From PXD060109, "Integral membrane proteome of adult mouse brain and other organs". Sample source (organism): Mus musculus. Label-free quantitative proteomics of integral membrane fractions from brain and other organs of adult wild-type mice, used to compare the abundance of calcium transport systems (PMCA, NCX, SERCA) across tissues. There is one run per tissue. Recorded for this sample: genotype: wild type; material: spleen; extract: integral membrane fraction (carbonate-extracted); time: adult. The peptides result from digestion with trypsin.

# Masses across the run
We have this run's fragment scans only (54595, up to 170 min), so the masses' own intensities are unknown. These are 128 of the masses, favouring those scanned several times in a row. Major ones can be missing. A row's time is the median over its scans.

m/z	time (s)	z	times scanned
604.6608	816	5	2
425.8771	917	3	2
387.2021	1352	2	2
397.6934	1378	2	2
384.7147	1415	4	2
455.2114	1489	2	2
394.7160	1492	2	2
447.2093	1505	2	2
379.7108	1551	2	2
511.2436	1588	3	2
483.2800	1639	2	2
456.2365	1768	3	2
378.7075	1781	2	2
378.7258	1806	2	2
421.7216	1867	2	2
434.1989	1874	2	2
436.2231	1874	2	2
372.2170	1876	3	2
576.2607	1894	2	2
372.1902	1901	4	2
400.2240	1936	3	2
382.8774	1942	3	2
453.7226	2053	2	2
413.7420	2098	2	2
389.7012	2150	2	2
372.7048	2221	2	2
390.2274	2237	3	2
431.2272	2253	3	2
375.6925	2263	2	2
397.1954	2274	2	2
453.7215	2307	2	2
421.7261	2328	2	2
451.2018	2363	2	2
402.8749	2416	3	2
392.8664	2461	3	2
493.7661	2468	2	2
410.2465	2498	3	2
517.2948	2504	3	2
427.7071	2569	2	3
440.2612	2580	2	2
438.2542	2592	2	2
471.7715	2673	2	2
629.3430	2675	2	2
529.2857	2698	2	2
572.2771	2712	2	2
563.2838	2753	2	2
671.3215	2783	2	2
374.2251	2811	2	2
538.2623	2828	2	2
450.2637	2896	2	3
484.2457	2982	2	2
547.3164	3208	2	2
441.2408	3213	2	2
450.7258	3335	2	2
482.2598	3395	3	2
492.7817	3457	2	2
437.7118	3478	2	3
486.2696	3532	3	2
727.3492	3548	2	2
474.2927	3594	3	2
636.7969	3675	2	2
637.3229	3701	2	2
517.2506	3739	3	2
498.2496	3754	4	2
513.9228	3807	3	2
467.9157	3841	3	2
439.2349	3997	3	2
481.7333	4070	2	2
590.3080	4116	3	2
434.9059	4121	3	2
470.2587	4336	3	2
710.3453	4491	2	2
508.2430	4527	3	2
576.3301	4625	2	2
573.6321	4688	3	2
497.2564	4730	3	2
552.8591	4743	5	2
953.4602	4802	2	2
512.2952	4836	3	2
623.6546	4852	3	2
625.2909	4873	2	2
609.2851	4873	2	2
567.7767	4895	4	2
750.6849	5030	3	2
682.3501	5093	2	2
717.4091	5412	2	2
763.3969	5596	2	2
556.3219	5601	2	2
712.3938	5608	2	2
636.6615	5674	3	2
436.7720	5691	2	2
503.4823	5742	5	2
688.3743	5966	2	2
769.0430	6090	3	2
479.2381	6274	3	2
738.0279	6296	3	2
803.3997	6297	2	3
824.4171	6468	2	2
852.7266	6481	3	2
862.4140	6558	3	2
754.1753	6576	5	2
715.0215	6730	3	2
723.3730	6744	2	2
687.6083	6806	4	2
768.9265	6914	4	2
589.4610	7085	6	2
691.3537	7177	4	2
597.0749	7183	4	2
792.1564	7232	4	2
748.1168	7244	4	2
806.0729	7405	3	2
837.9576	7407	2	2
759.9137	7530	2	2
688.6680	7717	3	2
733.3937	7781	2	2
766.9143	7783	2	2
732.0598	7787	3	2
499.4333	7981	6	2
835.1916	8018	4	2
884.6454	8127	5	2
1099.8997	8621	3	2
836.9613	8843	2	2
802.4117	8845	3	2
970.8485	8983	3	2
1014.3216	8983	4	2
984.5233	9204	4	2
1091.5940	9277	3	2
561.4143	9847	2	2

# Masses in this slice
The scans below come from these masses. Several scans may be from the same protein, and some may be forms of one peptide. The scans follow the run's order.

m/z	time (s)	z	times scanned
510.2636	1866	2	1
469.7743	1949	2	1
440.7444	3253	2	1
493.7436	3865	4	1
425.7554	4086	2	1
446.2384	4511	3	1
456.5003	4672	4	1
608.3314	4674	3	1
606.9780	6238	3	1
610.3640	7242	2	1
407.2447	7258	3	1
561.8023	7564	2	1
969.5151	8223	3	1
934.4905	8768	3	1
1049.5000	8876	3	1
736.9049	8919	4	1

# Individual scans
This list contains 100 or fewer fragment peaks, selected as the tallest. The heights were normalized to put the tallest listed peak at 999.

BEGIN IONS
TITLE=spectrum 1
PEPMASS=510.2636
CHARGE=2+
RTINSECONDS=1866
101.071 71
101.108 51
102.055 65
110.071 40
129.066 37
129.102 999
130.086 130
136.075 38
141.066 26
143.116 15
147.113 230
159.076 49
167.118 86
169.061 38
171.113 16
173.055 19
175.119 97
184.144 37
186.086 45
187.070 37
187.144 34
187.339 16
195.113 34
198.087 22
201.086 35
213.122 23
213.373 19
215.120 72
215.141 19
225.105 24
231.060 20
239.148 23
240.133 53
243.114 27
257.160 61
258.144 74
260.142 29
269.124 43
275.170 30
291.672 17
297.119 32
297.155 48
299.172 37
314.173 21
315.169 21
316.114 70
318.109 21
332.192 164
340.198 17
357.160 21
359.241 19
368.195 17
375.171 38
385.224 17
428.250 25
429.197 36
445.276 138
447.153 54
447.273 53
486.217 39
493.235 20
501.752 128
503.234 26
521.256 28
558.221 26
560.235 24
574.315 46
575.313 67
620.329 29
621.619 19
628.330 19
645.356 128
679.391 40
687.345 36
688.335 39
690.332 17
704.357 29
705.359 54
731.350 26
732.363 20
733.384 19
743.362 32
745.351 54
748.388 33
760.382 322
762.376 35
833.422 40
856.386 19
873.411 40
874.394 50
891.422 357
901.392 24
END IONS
Best candidate: KMDAELGQK [near certain]
Annotated peaks:
- 101.071: immonium Q
- 101.108: a1
- 102.055: immonium E
- 129.102: y1-H2O
- 130.086: y1-NH3
- 143.116: int(LG-CO)
- 147.113: y1
- 159.076: int(DA-CO)
- 171.113: int(LG)
- 186.086: int(GQ)
- 187.070: int(DA)
- 201.086: int(AE)
- 243.114: b2-NH3
- 257.160: y2-H2O
- 258.144: y2-NH3
- 260.142: b2
- 275.170: y2
- 299.172: int(LGQ)
- 314.173: y6-H2O 2+
- 315.169: y3-NH3
- 316.114: int(DAE)
- 318.109: int(MDA)
- 332.192: y3
- 357.160: b3-H2O
- 375.171: b3
- 428.250: y4-NH3
- 429.197: int(DAEL)
- 445.276: y4
- 447.153: int(MDAE)
- 501.752: precursor-NH3 2+
- 558.221: b5-NH3
- 574.315: y5
- 628.330: y6-NH3
- 645.356: y6
- 688.335: b6
- 743.362: y7-NH3
- 745.351: b7
- 760.382: y7
- 856.386: b8-NH3
- 873.411: b8
- 874.394: y8-NH3
- 891.422: y8

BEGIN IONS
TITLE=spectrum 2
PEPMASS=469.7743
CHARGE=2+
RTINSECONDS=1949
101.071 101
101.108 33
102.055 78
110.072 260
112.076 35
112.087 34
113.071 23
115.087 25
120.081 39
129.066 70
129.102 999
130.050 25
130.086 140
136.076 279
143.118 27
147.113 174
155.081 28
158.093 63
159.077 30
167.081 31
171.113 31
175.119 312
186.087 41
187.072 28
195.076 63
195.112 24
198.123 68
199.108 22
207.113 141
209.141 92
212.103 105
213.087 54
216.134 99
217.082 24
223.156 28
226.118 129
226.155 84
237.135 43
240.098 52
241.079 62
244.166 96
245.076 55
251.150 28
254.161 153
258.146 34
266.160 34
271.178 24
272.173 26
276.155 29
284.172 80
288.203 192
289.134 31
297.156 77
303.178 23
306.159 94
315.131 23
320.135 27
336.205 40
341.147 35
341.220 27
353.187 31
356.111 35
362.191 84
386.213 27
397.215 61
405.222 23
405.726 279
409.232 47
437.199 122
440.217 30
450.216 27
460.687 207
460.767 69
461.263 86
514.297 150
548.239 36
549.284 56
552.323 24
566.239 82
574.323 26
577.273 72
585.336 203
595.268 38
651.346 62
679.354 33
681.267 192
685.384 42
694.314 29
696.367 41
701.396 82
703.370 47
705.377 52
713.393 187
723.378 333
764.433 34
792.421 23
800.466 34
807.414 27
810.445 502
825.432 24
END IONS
Best candidate: KPQAPELR [near certain]
Annotated peaks:
- 101.071: immonium Q
- 101.108: a1
- 102.055: immonium E
- 112.087: immonium R-NH3
- 158.093: y1-NH3
- 175.119: y1
- 226.155: b2
- 271.178: y2-NH3
- 288.203: y2
- 297.156: int(PQA)
- 336.205: b3-H2O
- 397.215: y7-NH3 2+
- 405.726: y7 2+
- 460.767: precursor-H2O 2+
- 461.263: precursor-NH3 2+
- 514.297: y4
- 585.336: y5
- 651.346: b6
- 696.367: y6-NH3
- 713.393: y6
- 764.433: b7
- 810.445: y7

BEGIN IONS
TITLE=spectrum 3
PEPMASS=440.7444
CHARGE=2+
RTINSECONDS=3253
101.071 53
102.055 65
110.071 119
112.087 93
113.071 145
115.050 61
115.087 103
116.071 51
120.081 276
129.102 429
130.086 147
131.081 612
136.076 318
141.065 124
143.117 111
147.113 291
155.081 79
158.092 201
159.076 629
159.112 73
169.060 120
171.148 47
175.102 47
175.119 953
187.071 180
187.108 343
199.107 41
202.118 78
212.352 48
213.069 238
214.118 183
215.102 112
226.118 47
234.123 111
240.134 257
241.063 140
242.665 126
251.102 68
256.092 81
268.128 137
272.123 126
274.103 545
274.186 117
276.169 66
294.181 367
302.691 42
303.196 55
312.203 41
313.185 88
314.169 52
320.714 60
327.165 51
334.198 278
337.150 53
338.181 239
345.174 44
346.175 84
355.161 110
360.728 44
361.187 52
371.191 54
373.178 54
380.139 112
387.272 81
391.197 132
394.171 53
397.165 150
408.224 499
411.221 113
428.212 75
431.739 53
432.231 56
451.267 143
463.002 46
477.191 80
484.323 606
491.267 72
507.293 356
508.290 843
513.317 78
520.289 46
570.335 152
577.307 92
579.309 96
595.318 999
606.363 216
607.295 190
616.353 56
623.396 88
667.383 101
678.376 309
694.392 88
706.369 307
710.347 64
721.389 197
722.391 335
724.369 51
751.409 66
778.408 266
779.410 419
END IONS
Best candidate: C[Pyro-carbamidomethyl]PRPLVR [likely]
Annotated peaks:
- 112.087: immonium R-NH3
- 158.092: y1-NH3
- 175.119: y1
- 213.069: a2
- 241.063: b2
- 242.665: y4 2+
- 274.186: y2
- 312.203: y5-NH3 2+
- 320.714: y5 2+
- 345.174: b6-NH3 2+
- 360.728: y6-NH3 2+
- 380.139: b3-NH3
- 387.272: y3
- 397.165: b3
- 431.739: precursor-H2O 2+
- 432.231: precursor-NH3 2+
- 477.191: b4-NH3
- 484.323: y4
- 579.309: a5
- 607.295: b5
- 623.396: y5-NH3
- 678.376: a6
- 706.369: b6

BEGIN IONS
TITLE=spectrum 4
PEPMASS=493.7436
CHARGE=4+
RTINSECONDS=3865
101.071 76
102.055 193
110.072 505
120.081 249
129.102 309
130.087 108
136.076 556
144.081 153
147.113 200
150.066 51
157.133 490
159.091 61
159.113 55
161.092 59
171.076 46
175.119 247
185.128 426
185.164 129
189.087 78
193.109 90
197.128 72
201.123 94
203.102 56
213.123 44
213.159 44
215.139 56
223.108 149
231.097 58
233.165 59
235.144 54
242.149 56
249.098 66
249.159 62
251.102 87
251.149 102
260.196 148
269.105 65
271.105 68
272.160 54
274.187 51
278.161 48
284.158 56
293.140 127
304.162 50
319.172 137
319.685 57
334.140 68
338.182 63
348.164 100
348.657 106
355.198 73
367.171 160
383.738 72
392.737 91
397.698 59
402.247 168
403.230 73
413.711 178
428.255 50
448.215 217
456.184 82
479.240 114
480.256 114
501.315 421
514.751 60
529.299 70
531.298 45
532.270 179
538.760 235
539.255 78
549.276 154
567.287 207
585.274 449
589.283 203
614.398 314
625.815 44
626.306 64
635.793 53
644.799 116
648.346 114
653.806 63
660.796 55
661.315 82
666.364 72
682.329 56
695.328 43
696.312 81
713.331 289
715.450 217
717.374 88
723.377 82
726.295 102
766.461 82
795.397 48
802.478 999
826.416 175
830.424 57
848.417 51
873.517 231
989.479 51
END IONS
Best candidate: TQHLSVETSYLQHESGR [near certain]
Annotated peaks:
- 101.071: immonium Q
- 102.055: immonium E
- 110.072: immonium H
- 136.076: immonium Y
- 175.119: y1
- 293.140: y5 2+
- 319.172: y3
- 338.182: int(HLS)
- 348.164: y6-H2O 2+
- 348.657: y6-NH3 2+
- 367.171: b3
- 413.711: y7 2+
- 448.215: y4
- 480.256: b4
- 538.760: y9 2+
- 549.276: b5-H2O
- 567.287: b5
- 585.274: y5
- 589.283: y10 2+
- 644.799: y11-H2O 2+
- 648.346: b6-H2O
- 653.806: y11 2+
- 695.328: y6-H2O
- 696.312: y6-NH3
- 713.331: y6
- 795.397: b7
- 826.416: y7
- 989.479: y8
Probable co-eluting peptide: LASTLVQVR, 2+, precursor 493.80. Ions: b2 185.128, b3 272.160, y2 274.187, y3 402.247, y4 501.315, y5 614.398, y6 715.450, y7 802.478, y8 873.517

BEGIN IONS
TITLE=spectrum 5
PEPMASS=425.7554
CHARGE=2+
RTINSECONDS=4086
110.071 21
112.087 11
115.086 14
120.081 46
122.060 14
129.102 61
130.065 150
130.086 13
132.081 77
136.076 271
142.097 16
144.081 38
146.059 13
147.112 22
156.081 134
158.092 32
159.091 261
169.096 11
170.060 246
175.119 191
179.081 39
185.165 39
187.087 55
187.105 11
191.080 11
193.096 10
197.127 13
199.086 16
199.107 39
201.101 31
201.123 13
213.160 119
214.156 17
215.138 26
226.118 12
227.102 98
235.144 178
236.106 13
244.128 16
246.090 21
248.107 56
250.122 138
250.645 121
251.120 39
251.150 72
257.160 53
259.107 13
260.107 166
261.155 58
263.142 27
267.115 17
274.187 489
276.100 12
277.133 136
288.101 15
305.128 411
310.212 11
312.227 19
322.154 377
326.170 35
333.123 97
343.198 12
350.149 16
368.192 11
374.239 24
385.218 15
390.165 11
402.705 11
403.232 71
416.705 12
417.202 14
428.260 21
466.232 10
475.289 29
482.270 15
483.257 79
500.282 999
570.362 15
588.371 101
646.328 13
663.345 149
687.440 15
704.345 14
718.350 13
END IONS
Best candidate: YVLTLNK [very likely]
Annotated peaks:
- 129.102: y1-H2O
- 130.086: y1-NH3
- 136.076: immonium Y
- 147.112: y1
- 235.144: a2
- 244.128: y2-NH3
- 261.155: y2
- 263.142: b2
- 374.239: y3
- 475.289: y4
- 570.362: y5-H2O
- 588.371: y5
- 687.440: y6

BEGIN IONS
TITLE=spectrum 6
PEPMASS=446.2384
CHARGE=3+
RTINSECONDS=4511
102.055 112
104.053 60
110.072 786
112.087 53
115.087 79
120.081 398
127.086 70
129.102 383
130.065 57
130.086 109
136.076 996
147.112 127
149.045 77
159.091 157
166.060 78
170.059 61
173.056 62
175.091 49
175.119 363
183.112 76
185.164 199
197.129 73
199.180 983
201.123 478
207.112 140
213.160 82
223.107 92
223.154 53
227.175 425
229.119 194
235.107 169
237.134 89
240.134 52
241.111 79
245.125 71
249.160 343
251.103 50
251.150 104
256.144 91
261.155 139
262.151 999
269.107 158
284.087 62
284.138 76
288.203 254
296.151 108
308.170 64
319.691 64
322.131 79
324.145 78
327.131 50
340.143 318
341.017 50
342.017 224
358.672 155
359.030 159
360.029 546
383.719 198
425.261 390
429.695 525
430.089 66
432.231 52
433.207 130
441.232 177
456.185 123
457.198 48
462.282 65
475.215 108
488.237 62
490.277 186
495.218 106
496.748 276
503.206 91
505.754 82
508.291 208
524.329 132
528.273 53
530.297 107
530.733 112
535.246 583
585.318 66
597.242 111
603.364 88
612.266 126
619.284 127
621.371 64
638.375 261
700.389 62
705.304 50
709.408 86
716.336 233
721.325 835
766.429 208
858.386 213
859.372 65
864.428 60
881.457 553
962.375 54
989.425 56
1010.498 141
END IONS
Best candidate: EKLHIPWGDNK [very likely]
Annotated peaks:
- 102.055: a1
- 110.072: immonium H
- 129.102: y1-H2O
- 130.086: y1-NH3
- 147.112: y1
- 159.091: immonium W
- 240.134: b2-H2O
- 261.155: y2
- 358.672: y6 2+
- 433.207: y4
- 490.277: b4-H2O
- 508.291: b4
- 603.364: b5-H2O
- 619.284: y5
- 621.371: b5
- 716.336: y6
Probable co-eluting peptide: IYAMHWGTDSR, 3+, precursor 446.21. Ions: y1 175.119, y2 262.151, y5 535.246, y6 721.325, y7 858.386, y8 989.425

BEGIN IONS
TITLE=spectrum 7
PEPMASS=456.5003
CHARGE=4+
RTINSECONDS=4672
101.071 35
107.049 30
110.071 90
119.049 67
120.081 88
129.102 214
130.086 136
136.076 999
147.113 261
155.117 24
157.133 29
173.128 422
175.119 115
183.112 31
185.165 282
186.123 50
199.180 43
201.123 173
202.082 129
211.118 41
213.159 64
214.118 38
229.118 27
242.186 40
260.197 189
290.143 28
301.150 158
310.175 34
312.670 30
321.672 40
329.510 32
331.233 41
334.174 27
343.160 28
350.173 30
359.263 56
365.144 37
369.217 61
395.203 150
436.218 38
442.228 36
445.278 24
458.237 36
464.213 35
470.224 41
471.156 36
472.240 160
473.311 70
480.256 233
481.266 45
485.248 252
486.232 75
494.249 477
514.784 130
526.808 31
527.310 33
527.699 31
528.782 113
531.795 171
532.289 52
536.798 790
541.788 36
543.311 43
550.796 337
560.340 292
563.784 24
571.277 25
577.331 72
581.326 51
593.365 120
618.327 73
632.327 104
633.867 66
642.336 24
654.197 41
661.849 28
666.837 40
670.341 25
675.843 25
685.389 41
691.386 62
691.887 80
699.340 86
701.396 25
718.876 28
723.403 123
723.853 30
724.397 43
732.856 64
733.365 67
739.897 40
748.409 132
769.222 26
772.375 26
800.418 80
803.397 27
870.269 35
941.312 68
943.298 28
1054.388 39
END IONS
Best candidate: AREEFRPTIYSNVIK [near certain]
Annotated peaks:
- 120.081: immonium F
- 129.102: y1-H2O
- 130.086: y1-NH3
- 136.076: immonium Y
- 147.113: y1
- 211.118: b2-NH3
- 242.186: y2-H2O
- 260.197: y2
- 301.150: int(SNV)
- 359.263: y3
- 365.144: int(YSN)
- 395.203: b6 2+
- 458.237: a4
- 464.213: int(YSNV)
- 473.311: y4
- 485.248: b8-H2O 2+
- 486.232: b4
- 494.249: b8 2+
- 541.788: b9-H2O 2+
- 543.311: y5-NH3
- 550.796: b9 2+
- 560.340: y5
- 632.327: b10 2+
- 666.837: b11-H2O 2+
- 675.843: b11 2+
- 723.403: y6
- 723.853: b12-H2O 2+
- 772.375: b6-NH3

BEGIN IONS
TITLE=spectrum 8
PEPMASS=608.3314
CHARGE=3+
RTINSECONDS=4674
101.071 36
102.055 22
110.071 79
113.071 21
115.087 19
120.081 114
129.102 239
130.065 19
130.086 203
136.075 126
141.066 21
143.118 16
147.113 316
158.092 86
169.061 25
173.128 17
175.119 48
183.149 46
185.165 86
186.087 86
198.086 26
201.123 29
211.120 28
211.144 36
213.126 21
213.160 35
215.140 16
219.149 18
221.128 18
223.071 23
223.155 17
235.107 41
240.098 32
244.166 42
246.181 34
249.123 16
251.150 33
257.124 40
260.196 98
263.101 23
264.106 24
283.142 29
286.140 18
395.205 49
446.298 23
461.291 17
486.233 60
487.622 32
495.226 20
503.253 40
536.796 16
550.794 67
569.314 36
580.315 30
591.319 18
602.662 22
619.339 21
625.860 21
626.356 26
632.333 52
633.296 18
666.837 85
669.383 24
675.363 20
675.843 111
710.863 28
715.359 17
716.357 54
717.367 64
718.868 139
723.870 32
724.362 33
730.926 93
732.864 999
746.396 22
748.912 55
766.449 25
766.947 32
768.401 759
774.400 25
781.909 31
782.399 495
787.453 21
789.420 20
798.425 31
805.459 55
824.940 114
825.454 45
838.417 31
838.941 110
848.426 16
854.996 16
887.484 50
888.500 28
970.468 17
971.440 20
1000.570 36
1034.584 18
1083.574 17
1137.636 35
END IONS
Same neutral mass as scan 7, in a different charge state and at about the same time. The peaks in common include that scan's b4, b6 2+, b9 2+, b10 2+, b11 2+, y1 and y2.
Best candidate: AREEFRPTIYSNVIK [near certain]
Annotated peaks:
- 102.055: immonium E
- 120.081: immonium F
- 129.102: y1-H2O
- 130.086: y1-NH3
- 136.075: immonium Y
- 147.113: y1
- 185.165: int(VI-CO)
- 211.120: b2-NH3
- 213.160: int(VI)
- 215.140: int(TI)
- 235.107: b4-NH3 2+
- 260.196: y2
- 395.205: b6 2+
- 486.233: b4
- 550.794: b9 2+
- 602.662: precursor-NH3 3+
- 632.333: b10 2+
- 633.296: b5
- 666.837: b11-H2O 2+
- 669.383: y11 2+
- 675.843: b11 2+
- 732.864: b12 2+
- 782.399: b13 2+
- 789.420: y13-H2O 2+
- 798.425: y13 2+
- 838.941: b14 2+
- 970.468: b8-NH3
- 1034.584: y9

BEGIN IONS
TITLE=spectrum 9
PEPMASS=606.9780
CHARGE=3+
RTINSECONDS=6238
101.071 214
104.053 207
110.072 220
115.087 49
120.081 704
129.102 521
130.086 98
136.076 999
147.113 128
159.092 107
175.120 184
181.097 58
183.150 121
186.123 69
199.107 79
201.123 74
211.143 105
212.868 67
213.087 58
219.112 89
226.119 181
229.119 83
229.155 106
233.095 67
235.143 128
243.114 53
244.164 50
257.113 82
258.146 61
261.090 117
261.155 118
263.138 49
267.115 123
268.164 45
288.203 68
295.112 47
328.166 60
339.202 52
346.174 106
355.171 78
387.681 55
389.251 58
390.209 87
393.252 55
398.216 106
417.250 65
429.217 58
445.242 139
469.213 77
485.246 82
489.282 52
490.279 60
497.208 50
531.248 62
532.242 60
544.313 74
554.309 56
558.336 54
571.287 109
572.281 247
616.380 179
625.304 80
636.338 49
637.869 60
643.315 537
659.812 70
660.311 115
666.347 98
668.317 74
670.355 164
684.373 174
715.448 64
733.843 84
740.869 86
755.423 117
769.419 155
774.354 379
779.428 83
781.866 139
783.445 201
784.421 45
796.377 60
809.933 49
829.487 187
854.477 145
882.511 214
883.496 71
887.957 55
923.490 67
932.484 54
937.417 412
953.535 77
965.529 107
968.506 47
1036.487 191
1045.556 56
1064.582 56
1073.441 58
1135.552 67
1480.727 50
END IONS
Best candidate: LPQPTFVVYMASSHNK [near certain]
Annotated peaks:
- 101.071: immonium Q
- 104.053: immonium M
- 110.072: immonium H
- 120.081: immonium F
- 129.102: y1-H2O
- 130.086: y1-NH3
- 136.076: immonium Y
- 147.113: y1
- 181.097: int(PT-H2O)
- 183.150: a2
- 199.107: int(PT)
- 211.143: b2
- 226.119: int(PQ)
- 235.143: int(VY-CO)
- 261.155: y2
- 263.138: int(VY)
- 267.115: int(YM-CO)
- 295.112: int(YM)
- 328.166: int(PTF-H2O)
- 339.202: b3
- 346.174: int(PTF)
- 387.681: y7 2+
- 398.216: y3
- 445.242: int(PTFV)
- 469.213: y8 2+
- 485.246: y4
- 544.313: int(PTFVV)
- 571.287: int(PQPTF)
- 572.281: y5
- 625.304: y6-H2O
- 643.315: y6
- 670.355: int(PQPTFV)
- 684.373: b6
- 740.869: y13 2+
- 774.354: y7
- 783.445: b7
- 796.377: y14-NH3 2+
- 882.511: b8
- 937.417: y8
- 1036.487: y9
- 1135.552: y10
- 1480.727: y13

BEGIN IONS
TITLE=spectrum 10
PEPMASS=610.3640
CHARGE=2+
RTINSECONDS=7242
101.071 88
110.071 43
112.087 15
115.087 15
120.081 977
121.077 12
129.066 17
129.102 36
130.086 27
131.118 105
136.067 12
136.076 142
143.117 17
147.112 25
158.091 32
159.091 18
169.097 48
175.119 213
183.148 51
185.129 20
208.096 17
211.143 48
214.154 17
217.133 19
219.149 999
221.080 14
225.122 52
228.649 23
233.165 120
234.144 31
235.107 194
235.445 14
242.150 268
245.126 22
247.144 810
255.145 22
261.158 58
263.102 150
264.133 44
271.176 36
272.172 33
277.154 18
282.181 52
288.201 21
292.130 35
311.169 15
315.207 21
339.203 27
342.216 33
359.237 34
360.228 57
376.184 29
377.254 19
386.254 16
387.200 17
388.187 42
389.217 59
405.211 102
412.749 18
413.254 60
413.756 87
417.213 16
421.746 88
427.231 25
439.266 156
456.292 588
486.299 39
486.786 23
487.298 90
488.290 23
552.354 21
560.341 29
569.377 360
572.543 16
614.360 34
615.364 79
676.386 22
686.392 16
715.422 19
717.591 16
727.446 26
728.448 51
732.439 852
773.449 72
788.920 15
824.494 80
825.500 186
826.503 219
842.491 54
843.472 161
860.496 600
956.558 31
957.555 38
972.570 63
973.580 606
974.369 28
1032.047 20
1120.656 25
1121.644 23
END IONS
Best candidate: VFLQYLPAIR [near certain]
Annotated peaks:
- 101.071: immonium Q
- 112.087: immonium R-NH3
- 120.081: immonium F
- 136.076: immonium Y
- 158.091: y1-NH3
- 169.097: int(PA)
- 175.119: y1
- 183.148: int(LP-CO)
- 185.129: int(AI)
- 211.143: int(LP)
- 214.154: int(LQ-CO)
- 219.149: a2
- 233.165: int(FL-CO)
- 242.150: int(LQ)
- 247.144: b2
- 261.158: int(FL)
- 264.133: int(QY-CO)
- 271.176: y2-NH3
- 277.154: int(YL)
- 282.181: int(LPA)
- 288.201: y2
- 292.130: int(QY)
- 342.216: b3-H2O
- 359.237: y3
- 360.228: b3
- 389.217: int(FLQ)
- 405.211: int(LQY)
- 439.266: y4-NH3
- 456.292: y4
- 487.298: y8 2+
- 488.290: b4
- 552.354: y5-NH3
- 569.377: y5
- 732.439: y6
- 843.472: b7-H2O
- 860.496: y7
- 956.558: y8-NH3
- 957.555: y8-NH3 13C
- 973.580: y8
- 1120.656: y9

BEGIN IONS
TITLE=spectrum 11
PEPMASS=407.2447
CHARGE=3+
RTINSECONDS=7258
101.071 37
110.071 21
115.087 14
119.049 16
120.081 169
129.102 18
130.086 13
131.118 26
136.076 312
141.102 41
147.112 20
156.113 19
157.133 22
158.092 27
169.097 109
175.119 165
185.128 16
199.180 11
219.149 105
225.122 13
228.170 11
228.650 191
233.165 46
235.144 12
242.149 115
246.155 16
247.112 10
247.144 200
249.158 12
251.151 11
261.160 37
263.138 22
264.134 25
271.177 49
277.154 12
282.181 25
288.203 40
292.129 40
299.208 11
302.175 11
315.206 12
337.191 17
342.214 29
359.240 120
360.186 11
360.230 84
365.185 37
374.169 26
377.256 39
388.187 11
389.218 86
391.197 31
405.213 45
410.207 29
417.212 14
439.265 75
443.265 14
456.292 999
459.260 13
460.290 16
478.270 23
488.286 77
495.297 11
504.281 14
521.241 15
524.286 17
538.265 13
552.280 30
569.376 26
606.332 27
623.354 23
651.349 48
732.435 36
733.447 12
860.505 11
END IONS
The same neutral mass as scan 10, in a different charge state and at about the same time. The peaks in common include scan 10's b4, y1, y2, y3, y4, y5, y6 and y7.
Best candidate: VFLQYLPAIR [near certain]
Annotated peaks:
- 101.071: immonium Q
- 120.081: immonium F
- 136.076: immonium Y
- 141.102: int(PA-CO)
- 157.133: int(AI-CO)
- 158.092: y1-NH3
- 169.097: int(PA)
- 175.119: y1
- 185.128: int(AI)
- 219.149: a2
- 228.650: y4 2+
- 233.165: int(FL-CO)
- 242.149: int(LQ)
- 247.144: b2
- 249.158: int(YL-CO)
- 261.160: int(FL)
- 264.134: int(QY-CO)
- 271.177: y2-NH3
- 277.154: int(YL)
- 282.181: int(LPA)
- 288.203: y2
- 292.129: int(QY)
- 342.214: b3-H2O
- 359.240: y3
- 360.230: b3
- 389.218: int(FLQ)
- 405.213: int(LQY)
- 439.265: y4-NH3
- 456.292: y4
- 460.290: a4
- 488.286: b4
- 552.280: int(FLQY)
- 569.376: y5
- 623.354: a5
- 651.349: b5
- 732.435: y6
- 860.505: y7

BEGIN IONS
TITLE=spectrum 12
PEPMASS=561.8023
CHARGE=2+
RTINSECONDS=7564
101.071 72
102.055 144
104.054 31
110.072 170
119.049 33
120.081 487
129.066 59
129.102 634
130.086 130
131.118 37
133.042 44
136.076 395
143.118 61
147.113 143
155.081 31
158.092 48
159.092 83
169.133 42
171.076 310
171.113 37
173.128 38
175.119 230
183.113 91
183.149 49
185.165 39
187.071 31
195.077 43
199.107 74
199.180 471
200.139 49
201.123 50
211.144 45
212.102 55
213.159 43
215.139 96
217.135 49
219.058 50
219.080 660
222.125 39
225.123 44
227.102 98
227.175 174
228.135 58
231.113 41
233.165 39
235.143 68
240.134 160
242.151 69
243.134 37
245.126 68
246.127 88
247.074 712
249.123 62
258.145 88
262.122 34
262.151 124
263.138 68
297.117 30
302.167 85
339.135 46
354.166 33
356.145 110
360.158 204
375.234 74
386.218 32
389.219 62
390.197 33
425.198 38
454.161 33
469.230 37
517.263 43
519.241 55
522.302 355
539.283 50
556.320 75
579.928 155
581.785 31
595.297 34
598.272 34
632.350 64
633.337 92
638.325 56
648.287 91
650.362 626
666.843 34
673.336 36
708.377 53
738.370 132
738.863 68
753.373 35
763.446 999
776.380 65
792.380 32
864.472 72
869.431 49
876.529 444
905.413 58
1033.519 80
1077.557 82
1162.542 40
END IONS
Best candidate: DMILQFISR [near certain]
Annotated peaks:
- 101.071: immonium Q
- 104.054: immonium M
- 120.081: immonium F
- 158.092: y1-NH3
- 173.128: int(IS-CO)
- 175.119: y1
- 183.113: int(IS-H2O)
- 199.180: int(IL-CO)
- 201.123: int(IS)
- 219.080: a2
- 227.175: int(IL)
- 242.151: int(LQ)
- 245.126: y2-NH3
- 247.074: b2
- 262.151: y2
- 360.158: b3
- 375.234: y3
- 389.219: int(LQF)
- 522.302: y4
- 632.350: y5-H2O
- 633.337: y5-NH3
- 650.362: y5
- 763.446: y6
- 876.529: y7

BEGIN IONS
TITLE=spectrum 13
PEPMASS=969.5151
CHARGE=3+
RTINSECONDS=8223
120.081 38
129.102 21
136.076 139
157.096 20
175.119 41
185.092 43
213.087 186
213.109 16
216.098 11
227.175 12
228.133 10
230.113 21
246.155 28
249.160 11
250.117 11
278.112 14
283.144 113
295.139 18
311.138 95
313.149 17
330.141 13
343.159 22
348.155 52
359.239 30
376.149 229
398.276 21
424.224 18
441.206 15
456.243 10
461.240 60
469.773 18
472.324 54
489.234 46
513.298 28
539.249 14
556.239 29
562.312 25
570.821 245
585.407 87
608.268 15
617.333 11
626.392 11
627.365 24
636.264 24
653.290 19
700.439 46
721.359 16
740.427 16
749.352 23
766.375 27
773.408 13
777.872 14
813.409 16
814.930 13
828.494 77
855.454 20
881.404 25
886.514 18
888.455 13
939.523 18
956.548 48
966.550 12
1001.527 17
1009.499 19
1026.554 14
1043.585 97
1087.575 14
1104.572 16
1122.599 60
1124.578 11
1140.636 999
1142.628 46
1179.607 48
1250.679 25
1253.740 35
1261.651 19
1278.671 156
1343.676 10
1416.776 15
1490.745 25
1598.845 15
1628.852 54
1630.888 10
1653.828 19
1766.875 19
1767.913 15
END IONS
Best candidate: YFLDNLDKLGVPDYIPSQQDILLAR [near certain]
Annotated peaks:
- 120.081: immonium F
- 129.102: int(GV-CO)
- 136.076: immonium Y
- 157.096: int(GV)
- 175.119: y1
- 185.092: int(PS)
- 213.087: int(PD)
- 216.098: int(SQ)
- 227.175: int(IL)
- 228.133: int(NL)
- 246.155: y2
- 283.144: a2
- 295.139: int(PSQ-H2O)
- 311.138: b2
- 313.149: int(PSQ)
- 343.159: int(LDN)
- 359.239: y3
- 376.149: int(PDY)
- 398.276: int(KLGV)
- 424.224: b3
- 441.206: int(PSQQ)
- 456.243: int(LDNL)
- 461.240: int(YIPS)
- 469.773: y8-H2O 2+
- 472.324: y4
- 489.234: int(PDYI)
- 513.298: y9-H2O 2+
- 539.249: b4
- 556.239: int(PSQQD)
- 562.312: y10-NH3 2+
- 570.821: y10 2+
- 585.407: y5
- 627.365: y11 2+
- 636.264: b5-NH3
- 653.290: b5
- 700.439: y6
- 749.352: b6-NH3
- 766.375: b6
- 814.930: y14 2+
- 828.494: y7
- 855.454: y15-H2O 2+
- 881.404: b7
- 939.523: y8-NH3
- 956.548: y8
- 1009.499: b8
- 1026.554: y9-NH3
- 1043.585: y9
- 1104.572: b9-H2O
- 1122.599: b9
- 1140.636: y10
- 1179.607: b10
- 1250.679: a11
- 1261.651: b11-NH3
- 1278.671: b11
- 1416.776: y12
- 1490.745: b13
- 1628.852: y14
- 1653.828: b14
- 1766.875: b15
- 1767.913: y16-NH3

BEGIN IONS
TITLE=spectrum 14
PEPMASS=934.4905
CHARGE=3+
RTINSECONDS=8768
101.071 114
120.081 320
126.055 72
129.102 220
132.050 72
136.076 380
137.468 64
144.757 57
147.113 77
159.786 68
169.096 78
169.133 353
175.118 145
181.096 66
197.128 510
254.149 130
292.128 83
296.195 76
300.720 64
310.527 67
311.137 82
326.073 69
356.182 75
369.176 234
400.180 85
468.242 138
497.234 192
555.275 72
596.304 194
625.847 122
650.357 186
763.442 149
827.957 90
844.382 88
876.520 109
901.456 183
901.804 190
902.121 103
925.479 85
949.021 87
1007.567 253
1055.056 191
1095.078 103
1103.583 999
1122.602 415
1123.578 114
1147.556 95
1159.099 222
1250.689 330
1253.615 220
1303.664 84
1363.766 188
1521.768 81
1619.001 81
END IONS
Against scan 12, this peptide measures about 1678.86 Da heavier. Recurring here: that scan's y1, y5, y6 and y7.
Best candidate: VPVGDQPPDIEYQIKDMILQFISR [near certain]
Annotated peaks:
- 101.071: immonium Q
- 120.081: immonium F
- 136.076: immonium Y
- 169.133: a2
- 175.118: y1
- 197.128: b2
- 254.149: int(PVG)
- 292.128: int(YQ)
- 296.195: b3
- 369.176: int(PVGD)
- 400.180: int(VGDQ)
- 468.242: b5
- 497.234: int(PVGDQ)
- 596.304: b6
- 625.847: y10 2+
- 650.357: y5
- 763.442: y6
- 827.957: y13 2+
- 876.520: y7
- 949.021: y15 2+
- 1007.567: y8
- 1055.056: y17 2+
- 1095.078: y18-NH3 2+
- 1103.583: y18 2+
- 1122.602: y9
- 1147.556: b11
- 1159.099: y19-NH3 2+
- 1250.689: y10
- 1253.615: y21 2+
- 1363.766: y11

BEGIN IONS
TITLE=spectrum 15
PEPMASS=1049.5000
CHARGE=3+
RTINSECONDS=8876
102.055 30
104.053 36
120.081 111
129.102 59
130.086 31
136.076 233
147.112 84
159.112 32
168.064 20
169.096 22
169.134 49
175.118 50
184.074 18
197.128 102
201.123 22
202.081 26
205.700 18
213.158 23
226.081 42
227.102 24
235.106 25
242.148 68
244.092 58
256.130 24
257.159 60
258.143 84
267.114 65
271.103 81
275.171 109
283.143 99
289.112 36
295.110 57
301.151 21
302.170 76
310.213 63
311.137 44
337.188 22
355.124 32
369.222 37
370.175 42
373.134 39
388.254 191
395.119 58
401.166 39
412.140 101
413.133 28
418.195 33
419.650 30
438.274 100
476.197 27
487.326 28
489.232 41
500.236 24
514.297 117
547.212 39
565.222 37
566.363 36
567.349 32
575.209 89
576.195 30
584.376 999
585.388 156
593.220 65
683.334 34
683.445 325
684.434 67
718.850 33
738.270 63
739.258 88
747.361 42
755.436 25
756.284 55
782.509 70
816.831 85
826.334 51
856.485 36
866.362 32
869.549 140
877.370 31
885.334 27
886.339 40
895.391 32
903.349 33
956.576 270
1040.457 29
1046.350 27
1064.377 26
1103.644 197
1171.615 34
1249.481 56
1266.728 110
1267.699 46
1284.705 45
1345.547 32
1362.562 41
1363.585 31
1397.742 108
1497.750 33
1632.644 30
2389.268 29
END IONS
Best candidate: ENEGYYFC[Carbamidomethyl]SVISNSVMYFSSVVPVLQK [near certain]
Annotated peaks:
- 102.055: a1
- 104.053: immonium M
- 120.081: immonium F
- 129.102: y1-H2O
- 130.086: y1-NH3
- 136.076: immonium Y
- 147.112: y1
- 169.134: int(VP-CO)
- 197.128: int(VP)
- 201.123: int(IS)
- 202.081: int(SN)
- 213.158: int(VI)
- 226.081: b2-H2O
- 235.106: int(FS)
- 242.148: int(LQ)
- 244.092: b2
- 257.159: y2-H2O
- 258.143: y2-NH3
- 267.114: int(MY-CO)
- 271.103: int(SNS-H2O)
- 275.171: y2
- 283.143: int(YF-CO)
- 289.112: int(SNS)
- 295.110: int(MY)
- 301.151: int(NSV)
- 310.213: int(PVL)
- 311.137: int(YF)
- 355.124: b3-H2O
- 373.134: b3
- 388.254: y3
- 412.140: b4-H2O
- 413.133: b4-NH3
- 438.274: int(PVLQ)
- 487.326: y4
- 565.222: a5
- 567.349: y5-NH3
- 575.209: b5-H2O
- 576.195: b5-NH3
- 584.376: y5
- 593.220: b5
- 683.445: y6
- 738.270: b6-H2O
- 739.258: b6-NH3
- 756.284: b6
- 782.509: y7
- 869.549: y8
- 885.334: b7-H2O
- 903.349: b7
- 956.576: y9
- 1046.350: b8-NH3
- 1103.644: y10
- 1249.481: b10
- 1345.547: b11-NH3
- 1362.562: b11
- 1397.742: y12
- 1632.644: b14-H2O

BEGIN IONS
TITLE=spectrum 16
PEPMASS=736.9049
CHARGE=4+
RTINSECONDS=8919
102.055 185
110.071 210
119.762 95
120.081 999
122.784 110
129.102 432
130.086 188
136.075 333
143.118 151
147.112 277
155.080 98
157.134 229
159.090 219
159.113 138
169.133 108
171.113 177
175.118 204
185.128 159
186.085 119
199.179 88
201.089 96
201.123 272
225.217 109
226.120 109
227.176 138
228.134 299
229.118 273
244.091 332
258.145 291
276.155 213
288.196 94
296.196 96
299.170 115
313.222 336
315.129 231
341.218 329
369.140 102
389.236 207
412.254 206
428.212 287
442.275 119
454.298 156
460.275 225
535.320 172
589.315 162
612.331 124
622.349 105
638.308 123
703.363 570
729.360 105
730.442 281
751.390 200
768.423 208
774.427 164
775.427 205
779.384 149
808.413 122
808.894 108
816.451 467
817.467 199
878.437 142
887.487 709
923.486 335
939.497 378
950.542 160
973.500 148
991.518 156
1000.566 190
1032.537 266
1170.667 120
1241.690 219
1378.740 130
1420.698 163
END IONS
Best candidate: IGGILANELSVDEAALHAAVIAINEAIEK [near certain]
Annotated peaks:
- 102.055: immonium E
- 110.071: immonium H
- 129.102: y1-H2O
- 130.086: y1-NH3
- 143.118: a2
- 147.112: y1
- 157.134: int(LA-CO)
- 171.113: b2
- 185.128: int(LA)
- 186.085: int(AN)
- 199.179: int(IL-CO)
- 201.089: int(EA)
- 201.123: int(LS)
- 227.176: int(IL)
- 228.134: b3
- 244.091: int(NE)
- 258.145: y2-H2O
- 276.155: y2
- 299.170: int(LAN)
- 313.222: a4
- 315.129: int(ANE)
- 341.218: b4
- 389.236: y3
- 412.254: int(ILAN)
- 428.212: int(LANE)
- 454.298: b5
- 460.275: y4
- 589.315: y5
- 622.349: b7-NH3
- 703.363: y6
- 751.390: b8-NH3
- 768.423: b8
- 816.451: y7
- 817.467: y16 2+
- 887.487: y8
- 923.486: b19 2+
- 939.497: y18 2+
- 950.542: b10-H2O
- 1000.566: y9
- 1032.537: y20 2+
- 1170.667: y11
- 1241.690: y12
- 1378.740: y27-H2O 2+

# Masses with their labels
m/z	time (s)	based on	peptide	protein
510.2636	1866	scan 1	KMDAELGQK	Cd8a
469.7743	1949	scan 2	KPQAPELR	Cd8a
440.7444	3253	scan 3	C[Pyro-carbamidomethyl]PRPLVR (uncertain)	Cd8a, if the peptide is right
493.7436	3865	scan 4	TQHLSVETSYLQHESGR	Bcs1l
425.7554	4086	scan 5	YVLTLNK	Cd8a
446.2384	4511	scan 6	EKLHIPWGDNK	Gna13
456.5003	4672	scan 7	AREEFRPTIYSNVIK	Gna13
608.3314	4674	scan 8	AREEFRPTIYSNVIK	Gna13
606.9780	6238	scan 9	LPQPTFVVYMASSHNK	Cd8a
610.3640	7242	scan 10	VFLQYLPAIR	Gna13
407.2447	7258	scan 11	VFLQYLPAIR	Gna13
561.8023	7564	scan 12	DMILQFISR	Dnm2
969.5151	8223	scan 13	YFLDNLDKLGVPDYIPSQQDILLAR	Gna13
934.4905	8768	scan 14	VPVGDQPPDIEYQIKDMILQFISR	Dnm2
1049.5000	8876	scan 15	ENEGYYFC[Carbamidomethyl]SVISNSVMYFSSVVPVLQK	Cd8a
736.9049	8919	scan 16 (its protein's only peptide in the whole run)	IGGILANELSVDEAALHAAVIAINEAIEK	Iqgap2 (rests on one peptide)

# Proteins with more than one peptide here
- Scans 1, 2, 5, 9 and 15: 5 peptides of T-cell surface glycoprotein CD8 alpha chain (Cd8a, P01731). These scans cover residues 28-35, 40-48, 74-89, 112-118 and 122-148 of its 247 residues. Scan 3 may belong here too.
- Scans 6, 7, 8, 10, 11 and 13: 4 peptides of Guanine nucleotide-binding protein subunit alpha-13 (Gna13, P27601). These scans cover residues 80-94, 104-114, 141-150 and 176-200 of its 377 residues.
- Scans 12 and 14: 2 peptides of Dynamin-2 (Dnm2, P39054). These scans cover residues 143-166 of its 870 residues.